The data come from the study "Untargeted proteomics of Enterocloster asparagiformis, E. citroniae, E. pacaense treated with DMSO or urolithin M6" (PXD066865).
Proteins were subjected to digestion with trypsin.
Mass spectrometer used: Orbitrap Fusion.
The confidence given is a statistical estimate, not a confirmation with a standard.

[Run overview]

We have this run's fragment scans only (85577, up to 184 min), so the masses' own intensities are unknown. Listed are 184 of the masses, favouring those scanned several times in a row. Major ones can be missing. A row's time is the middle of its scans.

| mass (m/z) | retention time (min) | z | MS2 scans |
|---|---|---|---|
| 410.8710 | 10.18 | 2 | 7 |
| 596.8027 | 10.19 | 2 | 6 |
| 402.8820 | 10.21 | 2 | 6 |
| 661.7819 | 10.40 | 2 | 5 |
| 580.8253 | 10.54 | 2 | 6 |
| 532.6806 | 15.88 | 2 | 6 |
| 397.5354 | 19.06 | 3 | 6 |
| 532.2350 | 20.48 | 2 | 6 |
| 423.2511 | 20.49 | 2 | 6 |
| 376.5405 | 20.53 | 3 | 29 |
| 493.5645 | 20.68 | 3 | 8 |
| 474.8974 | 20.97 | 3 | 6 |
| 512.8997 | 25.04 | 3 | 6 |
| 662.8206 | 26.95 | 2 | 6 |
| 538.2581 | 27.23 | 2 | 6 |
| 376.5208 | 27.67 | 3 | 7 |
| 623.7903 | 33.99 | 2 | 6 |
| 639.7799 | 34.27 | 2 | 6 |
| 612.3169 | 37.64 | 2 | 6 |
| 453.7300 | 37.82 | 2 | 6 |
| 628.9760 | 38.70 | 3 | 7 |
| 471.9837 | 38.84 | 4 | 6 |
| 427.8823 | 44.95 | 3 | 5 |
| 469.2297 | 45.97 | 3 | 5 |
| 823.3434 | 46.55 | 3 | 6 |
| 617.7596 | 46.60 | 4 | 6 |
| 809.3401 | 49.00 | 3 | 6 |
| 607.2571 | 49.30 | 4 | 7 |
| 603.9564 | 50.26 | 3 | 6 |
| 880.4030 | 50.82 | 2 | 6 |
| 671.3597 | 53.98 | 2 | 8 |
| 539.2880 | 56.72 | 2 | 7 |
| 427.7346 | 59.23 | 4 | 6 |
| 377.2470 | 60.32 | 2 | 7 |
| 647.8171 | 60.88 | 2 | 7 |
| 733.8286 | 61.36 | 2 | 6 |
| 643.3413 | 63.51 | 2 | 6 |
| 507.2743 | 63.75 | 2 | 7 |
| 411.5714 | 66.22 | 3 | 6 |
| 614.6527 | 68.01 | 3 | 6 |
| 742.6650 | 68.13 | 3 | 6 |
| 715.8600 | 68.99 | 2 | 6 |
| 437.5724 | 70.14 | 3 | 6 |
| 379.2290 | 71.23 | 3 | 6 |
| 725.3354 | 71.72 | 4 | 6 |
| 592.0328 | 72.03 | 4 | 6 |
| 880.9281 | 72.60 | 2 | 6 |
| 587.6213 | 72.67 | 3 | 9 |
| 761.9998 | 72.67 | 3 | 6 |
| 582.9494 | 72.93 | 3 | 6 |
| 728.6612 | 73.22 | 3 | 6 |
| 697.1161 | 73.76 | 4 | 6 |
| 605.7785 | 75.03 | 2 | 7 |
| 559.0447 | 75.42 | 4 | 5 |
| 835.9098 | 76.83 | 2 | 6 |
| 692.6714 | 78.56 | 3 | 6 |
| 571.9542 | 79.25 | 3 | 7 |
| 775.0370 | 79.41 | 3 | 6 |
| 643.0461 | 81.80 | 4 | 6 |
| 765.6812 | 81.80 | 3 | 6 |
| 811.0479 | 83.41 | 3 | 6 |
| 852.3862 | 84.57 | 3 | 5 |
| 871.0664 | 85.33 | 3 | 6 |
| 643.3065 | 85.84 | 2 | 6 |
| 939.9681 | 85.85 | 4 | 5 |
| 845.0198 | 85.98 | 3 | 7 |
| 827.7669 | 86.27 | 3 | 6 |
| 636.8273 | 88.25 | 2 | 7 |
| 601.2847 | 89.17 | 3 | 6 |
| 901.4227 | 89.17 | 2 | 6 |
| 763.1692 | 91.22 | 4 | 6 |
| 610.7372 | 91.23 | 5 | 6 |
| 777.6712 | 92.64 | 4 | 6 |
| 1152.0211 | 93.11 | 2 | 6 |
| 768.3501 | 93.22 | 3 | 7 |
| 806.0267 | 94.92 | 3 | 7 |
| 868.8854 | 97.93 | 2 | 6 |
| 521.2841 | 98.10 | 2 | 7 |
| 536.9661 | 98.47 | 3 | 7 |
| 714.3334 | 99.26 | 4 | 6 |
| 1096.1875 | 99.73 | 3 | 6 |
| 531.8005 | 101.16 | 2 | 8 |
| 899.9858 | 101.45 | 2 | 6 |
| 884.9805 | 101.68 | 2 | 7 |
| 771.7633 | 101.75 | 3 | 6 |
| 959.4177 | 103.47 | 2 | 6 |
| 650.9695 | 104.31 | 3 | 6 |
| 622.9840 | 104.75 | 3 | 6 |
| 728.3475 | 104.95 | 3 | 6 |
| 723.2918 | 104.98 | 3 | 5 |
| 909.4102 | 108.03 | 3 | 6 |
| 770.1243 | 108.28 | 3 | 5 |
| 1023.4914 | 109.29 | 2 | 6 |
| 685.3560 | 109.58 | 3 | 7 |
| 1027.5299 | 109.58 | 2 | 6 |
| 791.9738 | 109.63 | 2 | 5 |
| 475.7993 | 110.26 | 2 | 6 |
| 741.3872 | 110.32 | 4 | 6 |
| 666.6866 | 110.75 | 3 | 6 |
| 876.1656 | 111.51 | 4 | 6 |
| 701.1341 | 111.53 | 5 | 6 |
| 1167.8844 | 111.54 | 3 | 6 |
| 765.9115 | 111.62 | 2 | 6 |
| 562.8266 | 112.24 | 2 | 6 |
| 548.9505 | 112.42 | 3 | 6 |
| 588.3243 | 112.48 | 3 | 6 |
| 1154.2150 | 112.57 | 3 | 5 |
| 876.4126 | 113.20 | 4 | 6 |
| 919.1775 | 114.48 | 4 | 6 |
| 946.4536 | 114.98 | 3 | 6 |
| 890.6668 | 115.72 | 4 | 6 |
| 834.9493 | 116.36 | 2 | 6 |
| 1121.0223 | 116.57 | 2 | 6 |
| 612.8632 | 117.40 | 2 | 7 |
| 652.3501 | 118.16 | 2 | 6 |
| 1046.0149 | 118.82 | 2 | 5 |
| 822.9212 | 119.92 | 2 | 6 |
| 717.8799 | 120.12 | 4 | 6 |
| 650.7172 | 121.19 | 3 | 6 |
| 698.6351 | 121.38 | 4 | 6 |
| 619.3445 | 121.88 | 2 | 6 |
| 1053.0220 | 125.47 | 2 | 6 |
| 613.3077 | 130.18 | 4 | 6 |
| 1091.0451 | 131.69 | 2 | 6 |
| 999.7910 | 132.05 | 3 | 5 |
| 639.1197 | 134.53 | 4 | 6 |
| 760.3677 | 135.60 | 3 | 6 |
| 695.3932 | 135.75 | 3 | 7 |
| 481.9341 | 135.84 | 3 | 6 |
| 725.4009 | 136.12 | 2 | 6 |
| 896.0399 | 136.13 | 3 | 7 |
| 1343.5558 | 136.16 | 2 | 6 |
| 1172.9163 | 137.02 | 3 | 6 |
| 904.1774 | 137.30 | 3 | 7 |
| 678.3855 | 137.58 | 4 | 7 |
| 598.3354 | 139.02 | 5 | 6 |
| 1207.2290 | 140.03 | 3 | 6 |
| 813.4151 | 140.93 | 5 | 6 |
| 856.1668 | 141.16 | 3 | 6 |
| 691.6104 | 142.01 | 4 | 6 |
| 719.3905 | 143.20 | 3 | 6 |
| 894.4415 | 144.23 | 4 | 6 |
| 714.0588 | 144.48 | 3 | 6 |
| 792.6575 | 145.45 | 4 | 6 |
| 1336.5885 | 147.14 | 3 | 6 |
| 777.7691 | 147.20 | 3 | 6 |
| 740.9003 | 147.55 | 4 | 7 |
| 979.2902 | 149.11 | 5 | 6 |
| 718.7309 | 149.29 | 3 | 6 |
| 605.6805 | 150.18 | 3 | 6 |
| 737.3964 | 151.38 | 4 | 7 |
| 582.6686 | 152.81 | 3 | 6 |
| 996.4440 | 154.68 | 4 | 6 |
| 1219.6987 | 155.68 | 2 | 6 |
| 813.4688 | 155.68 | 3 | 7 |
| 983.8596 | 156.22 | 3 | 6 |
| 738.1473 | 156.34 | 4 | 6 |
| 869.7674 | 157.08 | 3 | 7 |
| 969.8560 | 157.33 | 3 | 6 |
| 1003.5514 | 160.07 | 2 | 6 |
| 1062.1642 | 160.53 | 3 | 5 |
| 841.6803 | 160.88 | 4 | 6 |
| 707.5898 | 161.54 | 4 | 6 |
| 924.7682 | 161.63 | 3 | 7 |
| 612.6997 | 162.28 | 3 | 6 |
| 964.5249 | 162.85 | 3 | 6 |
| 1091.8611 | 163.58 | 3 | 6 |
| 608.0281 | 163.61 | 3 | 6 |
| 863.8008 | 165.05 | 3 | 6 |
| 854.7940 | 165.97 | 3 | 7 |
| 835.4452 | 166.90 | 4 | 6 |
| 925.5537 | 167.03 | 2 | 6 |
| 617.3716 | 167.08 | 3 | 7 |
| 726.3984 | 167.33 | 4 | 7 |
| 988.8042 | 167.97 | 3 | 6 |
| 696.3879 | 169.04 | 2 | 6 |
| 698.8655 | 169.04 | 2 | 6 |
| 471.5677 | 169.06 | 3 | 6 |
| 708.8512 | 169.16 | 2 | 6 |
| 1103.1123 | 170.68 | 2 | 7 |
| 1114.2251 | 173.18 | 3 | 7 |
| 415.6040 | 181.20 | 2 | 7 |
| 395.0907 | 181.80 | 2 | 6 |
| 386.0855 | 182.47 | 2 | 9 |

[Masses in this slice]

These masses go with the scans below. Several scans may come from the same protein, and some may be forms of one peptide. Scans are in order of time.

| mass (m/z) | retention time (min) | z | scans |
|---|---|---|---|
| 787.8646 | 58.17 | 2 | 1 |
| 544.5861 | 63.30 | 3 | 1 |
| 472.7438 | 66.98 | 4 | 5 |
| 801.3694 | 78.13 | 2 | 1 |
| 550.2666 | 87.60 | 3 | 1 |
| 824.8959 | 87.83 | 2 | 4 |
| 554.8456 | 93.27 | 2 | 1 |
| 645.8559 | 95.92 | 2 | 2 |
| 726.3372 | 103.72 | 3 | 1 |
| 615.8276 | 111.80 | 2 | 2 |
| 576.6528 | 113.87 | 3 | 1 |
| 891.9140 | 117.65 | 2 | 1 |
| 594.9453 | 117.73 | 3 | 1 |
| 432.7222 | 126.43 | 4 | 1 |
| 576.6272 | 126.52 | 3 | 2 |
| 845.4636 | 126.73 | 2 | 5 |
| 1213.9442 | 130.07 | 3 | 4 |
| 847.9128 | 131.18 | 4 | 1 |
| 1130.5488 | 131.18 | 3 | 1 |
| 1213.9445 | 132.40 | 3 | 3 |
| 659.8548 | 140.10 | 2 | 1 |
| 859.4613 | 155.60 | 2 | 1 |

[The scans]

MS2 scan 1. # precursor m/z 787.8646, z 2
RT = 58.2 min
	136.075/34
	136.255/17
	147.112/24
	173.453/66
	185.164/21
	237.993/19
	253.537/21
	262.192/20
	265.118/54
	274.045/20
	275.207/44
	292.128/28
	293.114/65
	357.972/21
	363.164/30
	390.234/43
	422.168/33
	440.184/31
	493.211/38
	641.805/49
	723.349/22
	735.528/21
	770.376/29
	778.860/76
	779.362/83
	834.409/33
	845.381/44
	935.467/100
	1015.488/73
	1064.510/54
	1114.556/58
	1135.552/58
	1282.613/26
Ions assigned:
y1 +K	147.112
y2 +K	275.207
y3 +N[+0.9840]	390.234
y7	834.409
y8 +T	935.467
y9 +E	1064.510
y10 +A	1135.552
y11 +F	1282.613
y11(2+)	641.805
y12(2+) +Y	723.349
b2 +EY	293.114
b3 +F	440.184
b3-H2O	422.168
b4-H2O	493.211
a2	265.118
prec-H2O(2+)	778.860
prec-NH3(2+)	779.362
immonium Y	136.075
Proposed peptide: EYFAETDETVN[+0.9840]KK [99%]
Protein: Triosephosphate isomerase (tpiA, A0A3E2VDQ4, Enterocloster citroniae)

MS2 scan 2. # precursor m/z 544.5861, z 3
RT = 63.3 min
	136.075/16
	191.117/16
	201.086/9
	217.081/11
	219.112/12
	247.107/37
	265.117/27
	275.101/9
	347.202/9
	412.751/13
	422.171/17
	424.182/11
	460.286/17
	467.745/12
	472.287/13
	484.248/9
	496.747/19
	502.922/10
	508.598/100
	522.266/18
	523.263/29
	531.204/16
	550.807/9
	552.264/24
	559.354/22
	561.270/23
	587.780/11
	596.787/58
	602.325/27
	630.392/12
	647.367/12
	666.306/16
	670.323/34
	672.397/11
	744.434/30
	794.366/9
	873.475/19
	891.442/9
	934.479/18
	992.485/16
Ions assigned:
y5	647.367
y7 +DE	891.442
y8 +T	992.485
y8(2+)	496.747
y9(2+) +E	561.270
y10(2+) +A	596.787
y11(2+) +F	670.323
y9-H2O(2+)	552.264
y10-H2O(2+)	587.780
b2-H2O	275.101
b3-H2O	422.171
a2	265.117
immonium Y	136.075
Proposed peptide: EYFAETDETVNK[+58.0055]K [45%] / EYFAETDETVNKK[+58.0055] [25%] / anything else [30%]
The doubt is over which residue is modified.
Protein: Triosephosphate isomerase (tpiA, A0A3E2VDQ4, Enterocloster citroniae), if the peptide is right

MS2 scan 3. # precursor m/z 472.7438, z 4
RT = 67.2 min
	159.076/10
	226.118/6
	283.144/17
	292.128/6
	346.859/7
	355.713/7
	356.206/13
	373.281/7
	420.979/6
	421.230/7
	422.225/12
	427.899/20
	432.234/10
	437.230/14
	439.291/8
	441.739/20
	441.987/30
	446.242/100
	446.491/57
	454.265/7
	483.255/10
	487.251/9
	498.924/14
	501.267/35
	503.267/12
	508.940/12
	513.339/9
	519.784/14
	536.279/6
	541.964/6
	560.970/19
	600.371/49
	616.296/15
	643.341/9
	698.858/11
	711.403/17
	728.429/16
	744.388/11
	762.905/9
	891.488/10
Ions assigned: -
Proposed peptide: no peptide assigned

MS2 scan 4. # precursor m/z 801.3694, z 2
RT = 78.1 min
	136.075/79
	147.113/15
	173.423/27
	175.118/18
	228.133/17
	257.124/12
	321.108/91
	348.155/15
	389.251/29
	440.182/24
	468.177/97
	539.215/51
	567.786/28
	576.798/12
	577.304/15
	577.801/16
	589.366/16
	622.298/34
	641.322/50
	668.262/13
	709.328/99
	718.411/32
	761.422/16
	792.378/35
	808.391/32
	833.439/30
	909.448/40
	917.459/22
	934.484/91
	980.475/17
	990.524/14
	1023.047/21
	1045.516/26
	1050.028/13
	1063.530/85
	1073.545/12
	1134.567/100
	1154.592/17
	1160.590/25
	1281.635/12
Ions assigned:
y1 +K	147.113
y3 +NK	389.251
y5 +TV	589.366
y6 +E	718.411
y7 +D	833.439
y8 +T	934.484
y9 +E	1063.530
y10 +A	1134.567
y10(2+)	567.786
y11 +F	1281.635
y11(2+)	641.322
b2 +[+27.9949]-EY	321.108
b3 +F	468.177
b4 +A	539.215
b5 +E	668.262
y8-NH3	917.459
y9-H2O	1045.516
a3	440.182
internal FAE	348.155
immonium Y	136.075
Proposed peptide: [+27.9949]-EYFAETDETVNKK [90%]
Protein: Triosephosphate isomerase (tpiA, A0A3E2VDQ4, Enterocloster citroniae)

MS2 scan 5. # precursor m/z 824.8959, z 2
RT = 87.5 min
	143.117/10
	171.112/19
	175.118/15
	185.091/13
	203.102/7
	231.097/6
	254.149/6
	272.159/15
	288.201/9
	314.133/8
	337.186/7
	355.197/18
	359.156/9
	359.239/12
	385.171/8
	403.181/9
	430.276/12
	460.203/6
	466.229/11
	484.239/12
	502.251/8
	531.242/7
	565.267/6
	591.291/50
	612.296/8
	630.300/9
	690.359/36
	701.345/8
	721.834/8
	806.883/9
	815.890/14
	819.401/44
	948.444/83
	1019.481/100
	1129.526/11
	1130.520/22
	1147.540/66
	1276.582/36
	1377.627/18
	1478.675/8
Ions assigned:
y1 +R	175.118
y2 +I	288.201
y3 +A	359.239
y4 +A	430.276
y5 +C[+58.0055]	591.291
y6 +V	690.359
y7 +E	819.401
y8 +E	948.444
y9 +A	1019.481
y10 +Q	1147.540
y11 +E	1276.582
y12 +T	1377.627
y13 +T	1478.675
b2 +VA	171.112
b3 +T	272.159
b5 +TE	502.251
b7 +QA	701.345
y10-H2O	1129.526
y10-NH3	1130.520
y10-H2O(2+)	565.267
b3-H2O	254.149
b4-H2O	355.197
b5-H2O	484.239
b6-H2O	612.296
a2	143.117
prec-H2O(2+)	815.890
internal TT-H2O	185.091
internal TT	203.102
internal TE	231.097
internal TEQ	359.156
internal ATTE	403.181
internal TTEQ	460.203
Proposed peptide: VATTEQAEEVC[+58.0055]AAIR [90%]
Protein: Triosephosphate isomerase (tpiA, A0A3E2VDQ4, Enterocloster citroniae)

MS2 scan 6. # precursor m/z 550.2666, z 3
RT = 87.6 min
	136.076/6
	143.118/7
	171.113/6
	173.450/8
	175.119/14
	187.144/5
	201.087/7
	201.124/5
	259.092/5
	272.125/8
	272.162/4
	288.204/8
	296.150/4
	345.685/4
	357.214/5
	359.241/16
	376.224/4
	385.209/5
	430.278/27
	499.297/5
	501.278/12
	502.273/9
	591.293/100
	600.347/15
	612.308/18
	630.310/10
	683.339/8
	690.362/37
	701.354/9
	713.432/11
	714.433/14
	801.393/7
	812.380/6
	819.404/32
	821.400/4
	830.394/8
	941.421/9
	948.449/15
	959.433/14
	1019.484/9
The same neutral mass as scan 5, at another charge and at about the same time. Shared peaks include that scan's y2, y3, y4, y5, y6, y7, y8 and y9.
Ions assigned:
y1 +R	175.119
y2 +I	288.204
y3 +A	359.241
y4 +A	430.278
y5 +C[+58.0055]	591.293
y5(2+)	296.150
y6 +V	690.362
y6(2+)	345.685
y7 +E	819.404
y8 +E	948.449
y9 +A	1019.484
b2 +VA	171.113
b3 +T	272.162
b6 +TEQ	630.310
b7 +A	701.354
b8 +E	830.394
b9 +E	959.433
y7-H2O	801.393
b7-H2O	683.339
b8-H2O	812.380
b9-H2O	941.421
a2	143.118
internal AE	201.087
internal EE	259.092
Proposed peptide: VATTEQAEEVC[+58.0055]AAIR [90%]
Protein: Triosephosphate isomerase (tpiA, A0A3E2VDQ4, Enterocloster citroniae)

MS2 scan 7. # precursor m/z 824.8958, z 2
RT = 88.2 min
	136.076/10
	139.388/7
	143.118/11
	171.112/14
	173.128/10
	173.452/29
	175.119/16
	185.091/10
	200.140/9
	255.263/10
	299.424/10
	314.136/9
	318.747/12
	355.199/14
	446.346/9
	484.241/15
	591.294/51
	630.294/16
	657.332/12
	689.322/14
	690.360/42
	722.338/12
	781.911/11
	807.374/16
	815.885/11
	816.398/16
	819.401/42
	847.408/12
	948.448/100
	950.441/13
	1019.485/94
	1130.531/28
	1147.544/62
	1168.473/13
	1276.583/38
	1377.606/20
The same precursor as scan 5. The peaks in common include scan 5's y1, y5, y6, y7, y8, y9, y10 and y11.
Ions assigned:
y1 +R	175.119
y5	591.294
y6 +V	690.360
y7 +E	819.401
y8 +E	948.448
y9 +A	1019.485
y10 +Q	1147.544
y11 +E	1276.583
y12(2+) +T	689.322
b2 +VA	171.112
y10-NH3	1130.531
b4-H2O	355.199
b5-H2O	484.241
a2	143.118
prec-H2O(2+)	815.885
Proposed peptide: VATTEQAEEVC[+58.0055]AAIR [90%]
Protein: Triosephosphate isomerase (tpiA, A0A3E2VDQ4, Enterocloster citroniae)

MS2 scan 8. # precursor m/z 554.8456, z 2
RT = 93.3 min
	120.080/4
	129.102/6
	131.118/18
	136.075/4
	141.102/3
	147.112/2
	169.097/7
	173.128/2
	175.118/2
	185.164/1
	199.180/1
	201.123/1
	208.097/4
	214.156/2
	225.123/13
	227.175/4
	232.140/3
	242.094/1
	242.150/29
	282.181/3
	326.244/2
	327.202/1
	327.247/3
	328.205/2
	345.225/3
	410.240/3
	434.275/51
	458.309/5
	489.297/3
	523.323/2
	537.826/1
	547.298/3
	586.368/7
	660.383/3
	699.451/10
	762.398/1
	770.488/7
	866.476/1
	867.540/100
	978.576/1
Ions assigned:
y1 +R	175.118
y2 +G	232.140
y3 +I	345.225
y4 +I	458.309
y5 +Q	586.368
y6 +L	699.451
y7 +A	770.488
y8 +P	867.540
y8(2+)	434.275
b2 +LQ	242.150
b4 +PA	410.240
b5 +L	523.323
y9-NH3	978.576
b2-NH3	225.123
a2	214.156
internal PA-CO	141.102
internal PA	169.097
internal II-CO	199.180
internal II	227.175
internal PAL	282.181
Proposed peptide: LQPALQIIGR [99%]
Protein: Helix-turn-helix domain-containing protein (GPL26_04550, A0AA41FBP6, Enterocloster citroniae)

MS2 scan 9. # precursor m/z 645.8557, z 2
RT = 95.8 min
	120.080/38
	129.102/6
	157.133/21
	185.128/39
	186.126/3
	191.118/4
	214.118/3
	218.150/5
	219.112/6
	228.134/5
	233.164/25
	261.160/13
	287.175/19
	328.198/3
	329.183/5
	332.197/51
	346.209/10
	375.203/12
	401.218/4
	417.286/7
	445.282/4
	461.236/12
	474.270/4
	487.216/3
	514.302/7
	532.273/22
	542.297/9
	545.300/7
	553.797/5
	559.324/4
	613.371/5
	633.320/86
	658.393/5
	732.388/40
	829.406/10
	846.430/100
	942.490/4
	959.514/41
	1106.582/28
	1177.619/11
Ions assigned:
y2 +AK	218.150
y3 +Q	346.209
y4 +D	461.236
y5 +A	532.273
y6 +T	633.320
y7 +V	732.388
y8 +N	846.430
y9 +L	959.514
y10 +F	1106.582
y10(2+)	553.797
y11 +A	1177.619
b2 +IA	185.128
b3 +F	332.197
b4 +L	445.282
b5 +N	559.324
b6 +V	658.393
y1-H2O	129.102
y3-H2O	328.198
y3-NH3	329.183
y8-NH3	829.406
y9-NH3	942.490
b5-NH3	542.297
a2	157.133
a4	417.286
internal AF-CO	191.118
internal NV	214.118
internal AF	219.112
internal LN	228.134
internal FL-CO	233.164
internal FL	261.160
internal FLN	375.203
internal FLNV	474.270
immonium F	120.080
Proposed peptide: IAFLNVTADQAK [99%]
Protein: Triosephosphate isomerase (tpiA, A0A3E2VDQ4, Enterocloster citroniae)

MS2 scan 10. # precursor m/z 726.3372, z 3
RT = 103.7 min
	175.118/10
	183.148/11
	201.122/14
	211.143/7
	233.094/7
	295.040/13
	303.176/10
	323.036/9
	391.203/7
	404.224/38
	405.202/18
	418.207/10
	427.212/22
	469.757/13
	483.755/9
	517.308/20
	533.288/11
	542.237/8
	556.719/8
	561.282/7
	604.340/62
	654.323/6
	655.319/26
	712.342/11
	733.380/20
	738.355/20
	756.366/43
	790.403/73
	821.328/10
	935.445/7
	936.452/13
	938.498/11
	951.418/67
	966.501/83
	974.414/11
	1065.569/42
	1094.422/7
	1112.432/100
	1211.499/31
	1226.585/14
Ions assigned:
y1 +R	175.118
y2 +Q	303.176
y3 +T	404.224
y4 +L	517.308
y5 +S	604.340
y6 +E	733.380
y7 +G	790.403
y8 +C[+58.0055]	951.418
y9 +C[+58.0055]	1112.432
y9(2+)	556.719
y10 +V	1211.499
b5	542.237
b6 +I	655.319
b7 +T	756.366
b8(2+) +P	427.212
b9 +I	966.501
b9(2+)	483.755
b10 +V	1065.569
b10(2+)	533.288
b11 +C[+58.0055]	1226.585
y9-H2O	1094.422
b7-H2O	738.355
b8-H2O(2+)	418.207
internal PI-CO	183.148
internal SL	201.122
internal PI	211.143
internal C[+58.0055]C[+58.0055]-CO	295.040
internal C[+58.0055]C[+58.0055]	323.036
Proposed peptide: AFEHGITPIVC[+58.0055]C[+58.0055]GESLTQR [90%]
Protein: Triosephosphate isomerase (tpiA, A0A3E2VDQ4, Enterocloster citroniae)

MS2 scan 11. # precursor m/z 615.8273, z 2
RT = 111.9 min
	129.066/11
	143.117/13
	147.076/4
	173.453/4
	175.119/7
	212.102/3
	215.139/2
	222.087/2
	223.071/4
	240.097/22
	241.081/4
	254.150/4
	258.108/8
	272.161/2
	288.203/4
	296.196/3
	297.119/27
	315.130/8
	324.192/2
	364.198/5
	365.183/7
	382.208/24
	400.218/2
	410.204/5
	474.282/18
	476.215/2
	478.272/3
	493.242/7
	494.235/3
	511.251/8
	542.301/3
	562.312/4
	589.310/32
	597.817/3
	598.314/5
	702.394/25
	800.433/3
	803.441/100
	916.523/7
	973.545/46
Ions assigned:
y1 +R	175.119
y2 +I	288.203
y3 +W	474.282
y4 +D	589.310
y5 +I	702.394
y6 +T	803.441
y7 +I	916.523
y8 +G	973.545
b2 +EQ	258.108
b3 +G	315.130
y8-H2O(2+)	478.272
y9-H2O(2+)	542.301
b2-H2O	240.097
b2-NH3	241.081
b3-H2O	297.119
b4-H2O	410.204
b5-H2O	511.251
internal IT	215.139
internal GIT-H2O	254.150
internal GIT	272.161
internal QGIT	400.218
Proposed peptide: EQGITIDWIR [99%]
Protein: Triosephosphate isomerase (tpiA, A0A3E2VDQ4, Enterocloster citroniae)

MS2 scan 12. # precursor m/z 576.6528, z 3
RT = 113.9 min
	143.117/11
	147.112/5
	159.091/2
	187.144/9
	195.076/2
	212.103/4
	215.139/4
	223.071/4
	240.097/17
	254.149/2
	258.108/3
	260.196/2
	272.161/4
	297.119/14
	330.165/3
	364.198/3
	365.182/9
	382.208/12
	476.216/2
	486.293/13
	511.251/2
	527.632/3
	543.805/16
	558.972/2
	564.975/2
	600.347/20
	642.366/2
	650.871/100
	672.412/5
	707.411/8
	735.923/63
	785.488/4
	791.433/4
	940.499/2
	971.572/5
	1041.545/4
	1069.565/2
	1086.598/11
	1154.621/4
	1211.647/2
Compared with scan 11, this peptide measures about 497.30 Da heavier. The peaks in common include scan 11's b2. Shifted by that mass: scan 11's y1 to 672.412 (y5 here), y2 to 785.488 (y6 here), y3 to 971.572 (y7 here), y4 to 1086.598 (y8 here).
Ions assigned:
y1 +K	147.112
y2 +I	260.196
y5 +RQQ	672.412
y6 +I	785.488
y7 +W	971.572
y7(2+)	486.293
y8 +D	1086.598
y8(2+)	543.805
y9(2+) +I	600.347
y10(2+) +T	650.871
y11(2+) +I	707.411
y12(2+) +G	735.923
b2 +EQ	258.108
y8-NH3	1069.565
b2-H2O	240.097
b3-H2O	297.119
b5-H2O	511.251
internal IT-CO	187.144
internal IT	215.139
internal GIT-H2O	254.149
internal GIT	272.161
internal TID	330.165
immonium W	159.091
Proposed peptide: EQGITIDWIRQQIK [99%]
Protein: Triosephosphate isomerase (tpiA, A0A3E2VDQ4, Enterocloster citroniae)

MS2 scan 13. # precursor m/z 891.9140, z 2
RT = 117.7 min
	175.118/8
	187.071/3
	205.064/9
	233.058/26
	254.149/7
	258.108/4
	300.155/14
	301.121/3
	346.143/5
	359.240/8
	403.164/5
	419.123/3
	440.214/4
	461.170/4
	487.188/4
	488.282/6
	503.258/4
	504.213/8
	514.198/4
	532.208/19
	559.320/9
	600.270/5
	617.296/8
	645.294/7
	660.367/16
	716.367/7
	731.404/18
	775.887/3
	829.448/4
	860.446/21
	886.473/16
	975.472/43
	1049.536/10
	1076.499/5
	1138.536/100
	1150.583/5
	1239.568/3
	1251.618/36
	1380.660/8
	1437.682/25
Ions assigned:
y1 +R	175.118
y3 +AI	359.240
y4 +E	488.282
y5 +A	559.320
y6 +T	660.367
y7 +A	731.404
y8 +E	860.446
y9 +D	975.472
y10 +Y	1138.536
y11 +I	1251.618
y12 +E	1380.660
y13 +G	1437.682
y14(2+) +I	775.887
b2 +AC[+58.0055]	233.058
b3 +I	346.143
b4 +G	403.164
b5 +E	532.208
b6 +I	645.294
b5-H2O	514.198
a2	205.064
a5	504.213
a6	617.296
internal GE	187.071
internal IGE	300.155
internal C[+58.0055]IGE	461.170
Proposed peptide: AC[+58.0055]IGEIYDEATAEAIR [90%]
Protein: Triosephosphate isomerase (tpiA, A0A3E2VDQ4, Enterocloster citroniae)
Another precursor seems to contribute: LGSSGFQQGVDYVNATYGLNVEAQR/3 at m/z 891.77, with y4 503.258, y6 716.367, y7 829.448, y8 886.473, y9 1049.536, b11 1076.499, y10 1150.583, b12 1239.568

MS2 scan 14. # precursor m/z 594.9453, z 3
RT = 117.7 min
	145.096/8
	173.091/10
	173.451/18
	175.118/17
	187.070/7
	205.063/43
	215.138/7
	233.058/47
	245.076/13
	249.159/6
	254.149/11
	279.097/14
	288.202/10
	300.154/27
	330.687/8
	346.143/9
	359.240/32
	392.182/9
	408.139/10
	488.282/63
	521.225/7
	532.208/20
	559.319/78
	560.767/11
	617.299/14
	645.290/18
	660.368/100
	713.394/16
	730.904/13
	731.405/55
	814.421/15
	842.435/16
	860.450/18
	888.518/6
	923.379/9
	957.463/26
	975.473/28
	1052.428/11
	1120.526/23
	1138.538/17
The same neutral mass as scan 13, in a different charge state and at about the same time. Shared peaks include scan 13's y3, y4, y5, y6, y7, y8, y9 and y10.
Ions assigned:
y1 +R	175.118
y2 +I	288.202
y3 +A	359.240
y4 +E	488.282
y5 +A	559.319
y6 +T	660.368
y6(2+)	330.687
y7 +A	731.405
y8 +E	860.450
y9 +D	975.473
y10 +Y	1138.538
b2 +AC[+58.0055]	233.058
b3 +I	346.143
b5 +GE	532.208
b6 +I	645.290
b8 +YD	923.379
b9 +E	1052.428
y7-H2O	713.394
y8-H2O	842.435
y9-H2O	957.463
y10-H2O	1120.526
y10-H2O(2+)	560.767
a2	205.063
a6	617.299
internal AT-CO	145.096
internal AT	173.091
internal GE	187.070
internal DE	245.076
internal YD	279.097
internal IGE	300.154
internal IYD	392.182
internal YDE	408.139
internal EIYD	521.225
Proposed peptide: AC[+58.0055]IGEIYDEATAEAIR [90%]
Protein: Triosephosphate isomerase (tpiA, A0A3E2VDQ4, Enterocloster citroniae)

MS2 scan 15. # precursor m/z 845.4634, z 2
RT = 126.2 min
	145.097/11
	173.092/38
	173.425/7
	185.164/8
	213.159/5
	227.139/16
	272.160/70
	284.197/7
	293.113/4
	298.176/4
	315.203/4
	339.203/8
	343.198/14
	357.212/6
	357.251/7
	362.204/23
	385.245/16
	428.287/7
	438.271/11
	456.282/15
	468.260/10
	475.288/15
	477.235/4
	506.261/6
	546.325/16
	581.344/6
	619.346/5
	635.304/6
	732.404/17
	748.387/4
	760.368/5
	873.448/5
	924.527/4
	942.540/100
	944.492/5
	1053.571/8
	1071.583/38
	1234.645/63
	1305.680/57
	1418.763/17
Ions assigned:
y4	362.204
y5 +I	475.288
y6 +A	546.325
y7 +W	732.404
y9 +PI	942.540
y10 +E	1071.583
y11 +Y	1234.645
y12 +A	1305.680
y13 +I	1418.763
b2 +TA	173.092
b3 +V	272.160
b4 +I	385.245
b5 +A	456.282
b6 +Y	619.346
b7 +E	748.387
y9-H2O	924.527
y10-H2O	1053.571
b5-H2O	438.271
a2	145.097
a4	357.251
a5	428.287
internal VI-CO	185.164
internal VI	213.159
internal AVI	284.197
internal YE	293.113
internal AIGT	343.198
internal PIWA	468.260
internal IAYE	477.235
internal PIWAI	581.344
Proposed peptide: TAVIAYEPIWAIGTGK [99%]
Protein: Triosephosphate isomerase (tpiA, A0A3E2VDQ4, Enterocloster citroniae)

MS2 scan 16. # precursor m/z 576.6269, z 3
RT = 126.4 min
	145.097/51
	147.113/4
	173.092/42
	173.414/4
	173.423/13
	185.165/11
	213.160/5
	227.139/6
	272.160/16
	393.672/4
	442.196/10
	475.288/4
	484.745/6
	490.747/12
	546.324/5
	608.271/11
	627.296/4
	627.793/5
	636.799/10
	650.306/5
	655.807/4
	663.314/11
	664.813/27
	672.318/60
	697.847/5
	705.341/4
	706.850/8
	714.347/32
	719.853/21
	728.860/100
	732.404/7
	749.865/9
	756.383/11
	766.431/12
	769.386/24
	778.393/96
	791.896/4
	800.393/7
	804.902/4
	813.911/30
Against scan 15, this peptide measures about 37.95 Da heavier. Recurring here: scan 15's b2, b3, y5, y6 and y7.
Ions assigned:
y1 +K	147.113
y5	475.288
y6 +A	546.324
y7 +W	732.404
y11(2+)	636.799
y12(2+) +A	672.318
y13(2+) +I	728.860
y14(2+) +V	778.393
y15(2+) +A	813.911
b2 +TA	173.092
b3 +V	272.160
y11-H2O(2+)	627.793
y12-H2O(2+)	663.314
y13-H2O(2+)	719.853
y14-H2O(2+)	769.386
y15-H2O(2+)	804.902
a2	145.097
internal VI-CO	185.165
internal VI	213.160
Proposed peptide: TAVIAYEPIWAIGTGK and a calcium ion in place of two protons (+37.947 Da), position not fixed by the fragments [90%]
Protein: Triosephosphate isomerase (tpiA, A0A3E2VDQ4, Enterocloster citroniae)

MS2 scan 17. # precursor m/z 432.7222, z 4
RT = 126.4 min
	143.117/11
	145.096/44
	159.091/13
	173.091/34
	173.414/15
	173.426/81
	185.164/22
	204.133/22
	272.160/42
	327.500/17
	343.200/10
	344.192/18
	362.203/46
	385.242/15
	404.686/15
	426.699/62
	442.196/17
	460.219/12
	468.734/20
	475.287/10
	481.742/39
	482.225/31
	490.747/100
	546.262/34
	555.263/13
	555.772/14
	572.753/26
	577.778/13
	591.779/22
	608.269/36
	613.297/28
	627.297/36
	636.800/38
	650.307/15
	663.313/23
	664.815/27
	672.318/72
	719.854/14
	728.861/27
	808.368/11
Same neutral mass as scan 16, in a different charge state and at about the same time. Shared peaks include scan 16's b2, b3, y5, y11(2+), y12(2+) and y13(2+).
Ions assigned:
y2 +GK	204.133
y4 +GT	362.203
y5 +I	475.287
y10(2+)	555.263
y11(2+) +Y	636.800
y12(2+) +A	672.318
y13(2+) +I	728.861
b2 +TA	173.091
b3 +V	272.160
b4 +I	385.242
y4-H2O	344.192
y10-H2O(2+)	546.262
y12-H2O(2+)	663.313
y13-H2O(2+)	719.854
a2	145.096
immonium W	159.091
Proposed peptide: TAVIAYEPIWAIGTGK with a calcium ion in place of two protons (+37.947 Da) (unlocalised) [90%]
Protein: Triosephosphate isomerase (tpiA, A0A3E2VDQ4, Enterocloster citroniae)

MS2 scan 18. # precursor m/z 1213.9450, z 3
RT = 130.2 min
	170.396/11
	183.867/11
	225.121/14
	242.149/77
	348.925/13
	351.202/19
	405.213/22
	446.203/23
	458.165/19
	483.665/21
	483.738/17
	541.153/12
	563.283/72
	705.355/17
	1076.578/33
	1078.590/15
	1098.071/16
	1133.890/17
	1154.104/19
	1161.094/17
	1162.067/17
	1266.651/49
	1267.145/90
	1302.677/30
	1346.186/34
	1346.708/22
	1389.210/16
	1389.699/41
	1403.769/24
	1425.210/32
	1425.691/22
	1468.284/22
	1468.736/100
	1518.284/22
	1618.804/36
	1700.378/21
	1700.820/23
Ions assigned:
y3 +FGK	351.202
y5 +PD	563.283
y11	1076.578
y25(2+)	1266.651
y28(2+) +SSA	1389.210
b2 +IQ	242.149
b3 +Y	405.213
b7	705.355
b2-NH3	225.121
y25(2+) 13C	1267.145
y28(2+) 13C	1389.699
Proposed peptide: IQYGGSVSASSAPELFTQADIDGGLVGGASLKPDFGK [60%] / anything else [40%]
Protein: Triosephosphate isomerase (tpiA, A0A3E2VDQ4, Enterocloster citroniae), if the peptide is right

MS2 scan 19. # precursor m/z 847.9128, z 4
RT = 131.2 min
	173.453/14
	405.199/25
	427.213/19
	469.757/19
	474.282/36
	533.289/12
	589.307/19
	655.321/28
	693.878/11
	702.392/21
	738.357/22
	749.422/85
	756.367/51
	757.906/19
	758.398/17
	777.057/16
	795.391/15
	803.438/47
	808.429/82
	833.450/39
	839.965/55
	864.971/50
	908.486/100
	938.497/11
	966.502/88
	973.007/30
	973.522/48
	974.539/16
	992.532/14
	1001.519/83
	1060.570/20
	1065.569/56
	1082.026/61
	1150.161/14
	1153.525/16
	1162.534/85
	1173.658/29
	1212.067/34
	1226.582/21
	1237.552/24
Relative to scan 10, this peptide measures about 1211.63 Da heavier. Shared peaks include scan 10's b6, b7, b8(2+), b9, b10, b10(2+) and b11. Moved by the same mass, divided by the ion's charge: scan 10's y9(2+) to 1162.534 (y19(2+) here).
Ions assigned:
y3 +WIR	474.282
y4 +D	589.307
y5 +I	702.392
y6 +T	803.438
y11(2+)	693.878
y12(2+) +Q	757.906
y13(2+) +T	808.429
y14(2+) +L	864.971
y15(2+) +S	908.486
y16(2+) +E	973.007
y17(2+) +G	1001.519
y18(2+) +C[+58.0055]	1082.026
y19(2+) +C[+58.0055]	1162.534
y20(2+) +V	1212.067
b6	655.321
b7 +T	756.367
b8(2+) +P	427.213
b9 +I	966.502
b10 +V	1065.569
b10(2+)	533.289
b11 +C[+58.0055]	1226.582
y19-H2O(2+)	1153.525
b7-H2O	738.357
Proposed peptide: AFEHGITPIVC[+58.0055]C[+58.0055]GESLTQREQGITIDWIR [90%]
Protein: Triosephosphate isomerase (tpiA, A0A3E2VDQ4, Enterocloster citroniae)

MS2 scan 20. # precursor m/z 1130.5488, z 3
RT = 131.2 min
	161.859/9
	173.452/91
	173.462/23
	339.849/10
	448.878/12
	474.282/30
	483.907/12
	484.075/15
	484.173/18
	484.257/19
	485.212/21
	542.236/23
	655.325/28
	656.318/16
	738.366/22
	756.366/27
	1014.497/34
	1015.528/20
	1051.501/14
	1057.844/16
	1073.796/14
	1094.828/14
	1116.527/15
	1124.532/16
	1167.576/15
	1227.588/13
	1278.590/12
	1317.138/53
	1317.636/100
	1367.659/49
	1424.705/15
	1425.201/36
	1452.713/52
Ions assigned:
y3 +WIR	474.282
y22(2+)	1317.138
y23(2+) +T	1367.659
y25(2+) +GI	1452.713
y26(3+) +H	1014.497
b4	485.212
b5 +G	542.236
b6 +I	655.325
b7 +T	756.366
prec-NH3(3+)	1124.532
y22(2+) 13C	1317.636
Proposed peptide: AFEHGITPIVC[+58.0055]C[+58.0055]GESLTQREQGITIDWIR as its M+1 isotope [60%] / anything else [40%]
Protein: Triosephosphate isomerase (tpiA, A0A3E2VDQ4, Enterocloster citroniae), if the peptide is right

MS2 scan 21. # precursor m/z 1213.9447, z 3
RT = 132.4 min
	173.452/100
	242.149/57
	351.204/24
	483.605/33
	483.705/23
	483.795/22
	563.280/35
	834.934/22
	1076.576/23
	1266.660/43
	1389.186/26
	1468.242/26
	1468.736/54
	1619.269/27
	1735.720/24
Ions assigned:
y3 +FGK	351.204
y5 +PD	563.280
y11	1076.576
y25(2+)	1266.660
y28(2+) +SSA	1389.186
y30(2+) +SA	1468.242
b2 +IQ	242.149
y30(2+) 13C	1468.736
Proposed peptide: IQYGGSVSASSAPELFTQADIDGGLVGGASLKPDFGK [60%] / anything else [40%]
Protein: Triosephosphate isomerase (tpiA, A0A3E2VDQ4, Enterocloster citroniae), if the peptide is right

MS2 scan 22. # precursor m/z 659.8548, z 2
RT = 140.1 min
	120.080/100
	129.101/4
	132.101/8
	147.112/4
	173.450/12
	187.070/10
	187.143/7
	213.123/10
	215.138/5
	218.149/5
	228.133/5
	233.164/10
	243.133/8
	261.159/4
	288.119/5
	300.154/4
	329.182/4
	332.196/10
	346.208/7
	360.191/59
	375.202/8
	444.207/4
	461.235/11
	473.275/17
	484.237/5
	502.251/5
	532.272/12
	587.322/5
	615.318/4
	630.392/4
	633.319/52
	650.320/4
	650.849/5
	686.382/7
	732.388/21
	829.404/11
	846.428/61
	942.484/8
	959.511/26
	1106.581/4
Compared with scan 9, this peptide measures about 28.00 Da heavier. The peaks in common include scan 9's y3, y4, y5, y6, y7, y8, y9 and y10. Shifted by that mass: scan 9's b2 to 213.123, b3 to 360.191, b4 to 473.275, b5 to 587.322, b6 to 686.382.
Ions assigned:
y1 +K	147.112
y2 +A	218.149
y3 +Q	346.208
y4 +D	461.235
y5 +A	532.272
y6 +T	633.319
y7 +V	732.388
y8 +N	846.428
y9 +L	959.511
y10 +F	1106.581
b2 +[+27.9949]-IA	213.123
b3 +F	360.191
b4 +L	473.275
b5 +N	587.322
b6 +V	686.382
y1-H2O	129.101
y3-NH3	329.182
y4-NH3	444.207
y8-NH3	829.404
y9-NH3	942.484
a3	332.196
prec-H2O(2+)	650.849
internal AD	187.070
internal LN	228.133
internal FL-CO	233.164
internal FL	261.159
internal TAD	288.119
internal FLN	375.202
immonium F	120.080
Proposed peptide: [+27.9949]-IAFLNVTADQAK [90%]
Protein: Triosephosphate isomerase (tpiA, A0A3E2VDQ4, Enterocloster citroniae)

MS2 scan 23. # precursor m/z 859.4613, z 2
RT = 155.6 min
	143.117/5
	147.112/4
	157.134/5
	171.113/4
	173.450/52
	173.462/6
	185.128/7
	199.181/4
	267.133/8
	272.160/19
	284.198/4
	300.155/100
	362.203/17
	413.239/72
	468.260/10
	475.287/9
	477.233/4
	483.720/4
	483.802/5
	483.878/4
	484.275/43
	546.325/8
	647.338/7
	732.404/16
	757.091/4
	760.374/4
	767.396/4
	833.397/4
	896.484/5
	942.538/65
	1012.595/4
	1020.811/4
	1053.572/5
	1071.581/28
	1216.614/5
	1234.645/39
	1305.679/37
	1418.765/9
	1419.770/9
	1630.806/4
Against scan 15, this peptide measures about 28.00 Da heavier. The peaks in common include that scan's y5, y6, y7, y9, y10, y11, y12 and y13. Shifted by that mass: that scan's b3 to 300.155, b4 to 413.239, b5 to 484.275, b6 to 647.338.
Ions assigned:
y1 +K	147.112
y4 +GTG	362.203
y5 +I	475.287
y6 +A	546.325
y7 +W	732.404
y9 +PI	942.538
y10 +E	1071.581
y11 +Y	1234.645
y12 +A	1305.679
y13 +I	1418.765
b3 +[+27.9949]-TAV	300.155
b4 +I	413.239
b5 +A	484.275
b6 +Y	647.338
y10-H2O	1053.572
a3	272.160
internal AV-CO	143.117
internal IA-CO	157.134
internal AV	171.113
internal IA	185.128
internal AVI	284.198
internal PIWA	468.260
internal IAYE	477.233
y13 13C	1419.770
Proposed peptide: [+27.9949]-TAVIAYEPIWAIGTGK [90%]
Protein: Triosephosphate isomerase (tpiA, A0A3E2VDQ4, Enterocloster citroniae)

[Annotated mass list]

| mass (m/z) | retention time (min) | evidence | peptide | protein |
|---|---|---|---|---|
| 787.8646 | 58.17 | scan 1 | EYFAETDETVN[+0.9840]KK | tpiA |
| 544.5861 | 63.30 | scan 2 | EYFAETDETVNK[+58.0055]K (only a guess) | tpiA, if the peptide is right |
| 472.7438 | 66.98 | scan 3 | not assigned | - |
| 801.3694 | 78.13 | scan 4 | [+27.9949]-EYFAETDETVNKK | tpiA |
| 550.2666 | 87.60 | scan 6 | VATTEQAEEVC[+58.0055]AAIR | tpiA |
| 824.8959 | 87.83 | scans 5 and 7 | VATTEQAEEVC[+58.0055]AAIR | tpiA |
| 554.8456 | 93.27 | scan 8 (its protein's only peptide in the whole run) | LQPALQIIGR | Helix-turn-helix domain-containing protein (A0AA41FBP6) (rests on one peptide) |
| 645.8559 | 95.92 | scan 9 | IAFLNVTADQAK | tpiA |
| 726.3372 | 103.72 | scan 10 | AFEHGITPIVC[+58.0055]C[+58.0055]GESLTQR | tpiA |
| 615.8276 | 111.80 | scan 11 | EQGITIDWIR | tpiA |
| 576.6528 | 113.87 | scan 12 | EQGITIDWIRQQIK | tpiA |
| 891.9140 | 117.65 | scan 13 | AC[+58.0055]IGEIYDEATAEAIR | tpiA |
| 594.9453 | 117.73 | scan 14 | AC[+58.0055]IGEIYDEATAEAIR | tpiA |
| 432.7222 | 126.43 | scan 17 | TAVIAYEPIWAIGTGK with a calcium ion in place of two protons (+37.947 Da) (unlocalised) | tpiA |
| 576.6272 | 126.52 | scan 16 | TAVIAYEPIWAIGTGK + a calcium ion in place of two protons (+37.947 Da) (site open) | tpiA |
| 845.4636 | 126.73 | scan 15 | TAVIAYEPIWAIGTGK | tpiA |
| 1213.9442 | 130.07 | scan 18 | IQYGGSVSASSAPELFTQADIDGGLVGGASLKPDFGK (uncertain) | tpiA, if the peptide is right |
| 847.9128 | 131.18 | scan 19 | AFEHGITPIVC[+58.0055]C[+58.0055]GESLTQREQGITIDWIR | tpiA |
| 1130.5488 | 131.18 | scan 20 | AFEHGITPIVC[+58.0055]C[+58.0055]GESLTQREQGITIDWIR as its M+1 isotope (uncertain) | tpiA, if the peptide is right |
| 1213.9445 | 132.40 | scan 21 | IQYGGSVSASSAPELFTQADIDGGLVGGASLKPDFGK (uncertain) | tpiA, if the peptide is right |
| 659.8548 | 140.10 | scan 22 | [+27.9949]-IAFLNVTADQAK | tpiA |
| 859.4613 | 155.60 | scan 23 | [+27.9949]-TAVIAYEPIWAIGTGK | tpiA |

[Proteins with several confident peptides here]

- Scans 1, 4, 5, 6, 7, 9, 10, 11, 12, 13, 14, 15, 16, 17, 19, 22 and 23: 9 peptides of Triosephosphate isomerase (tpiA, A0A3E2VDQ4, Enterocloster citroniae). These scans cover residues 100-112 and 116-207 of its 250 residues. Scans 2, 18, 20 and 21 may belong here too.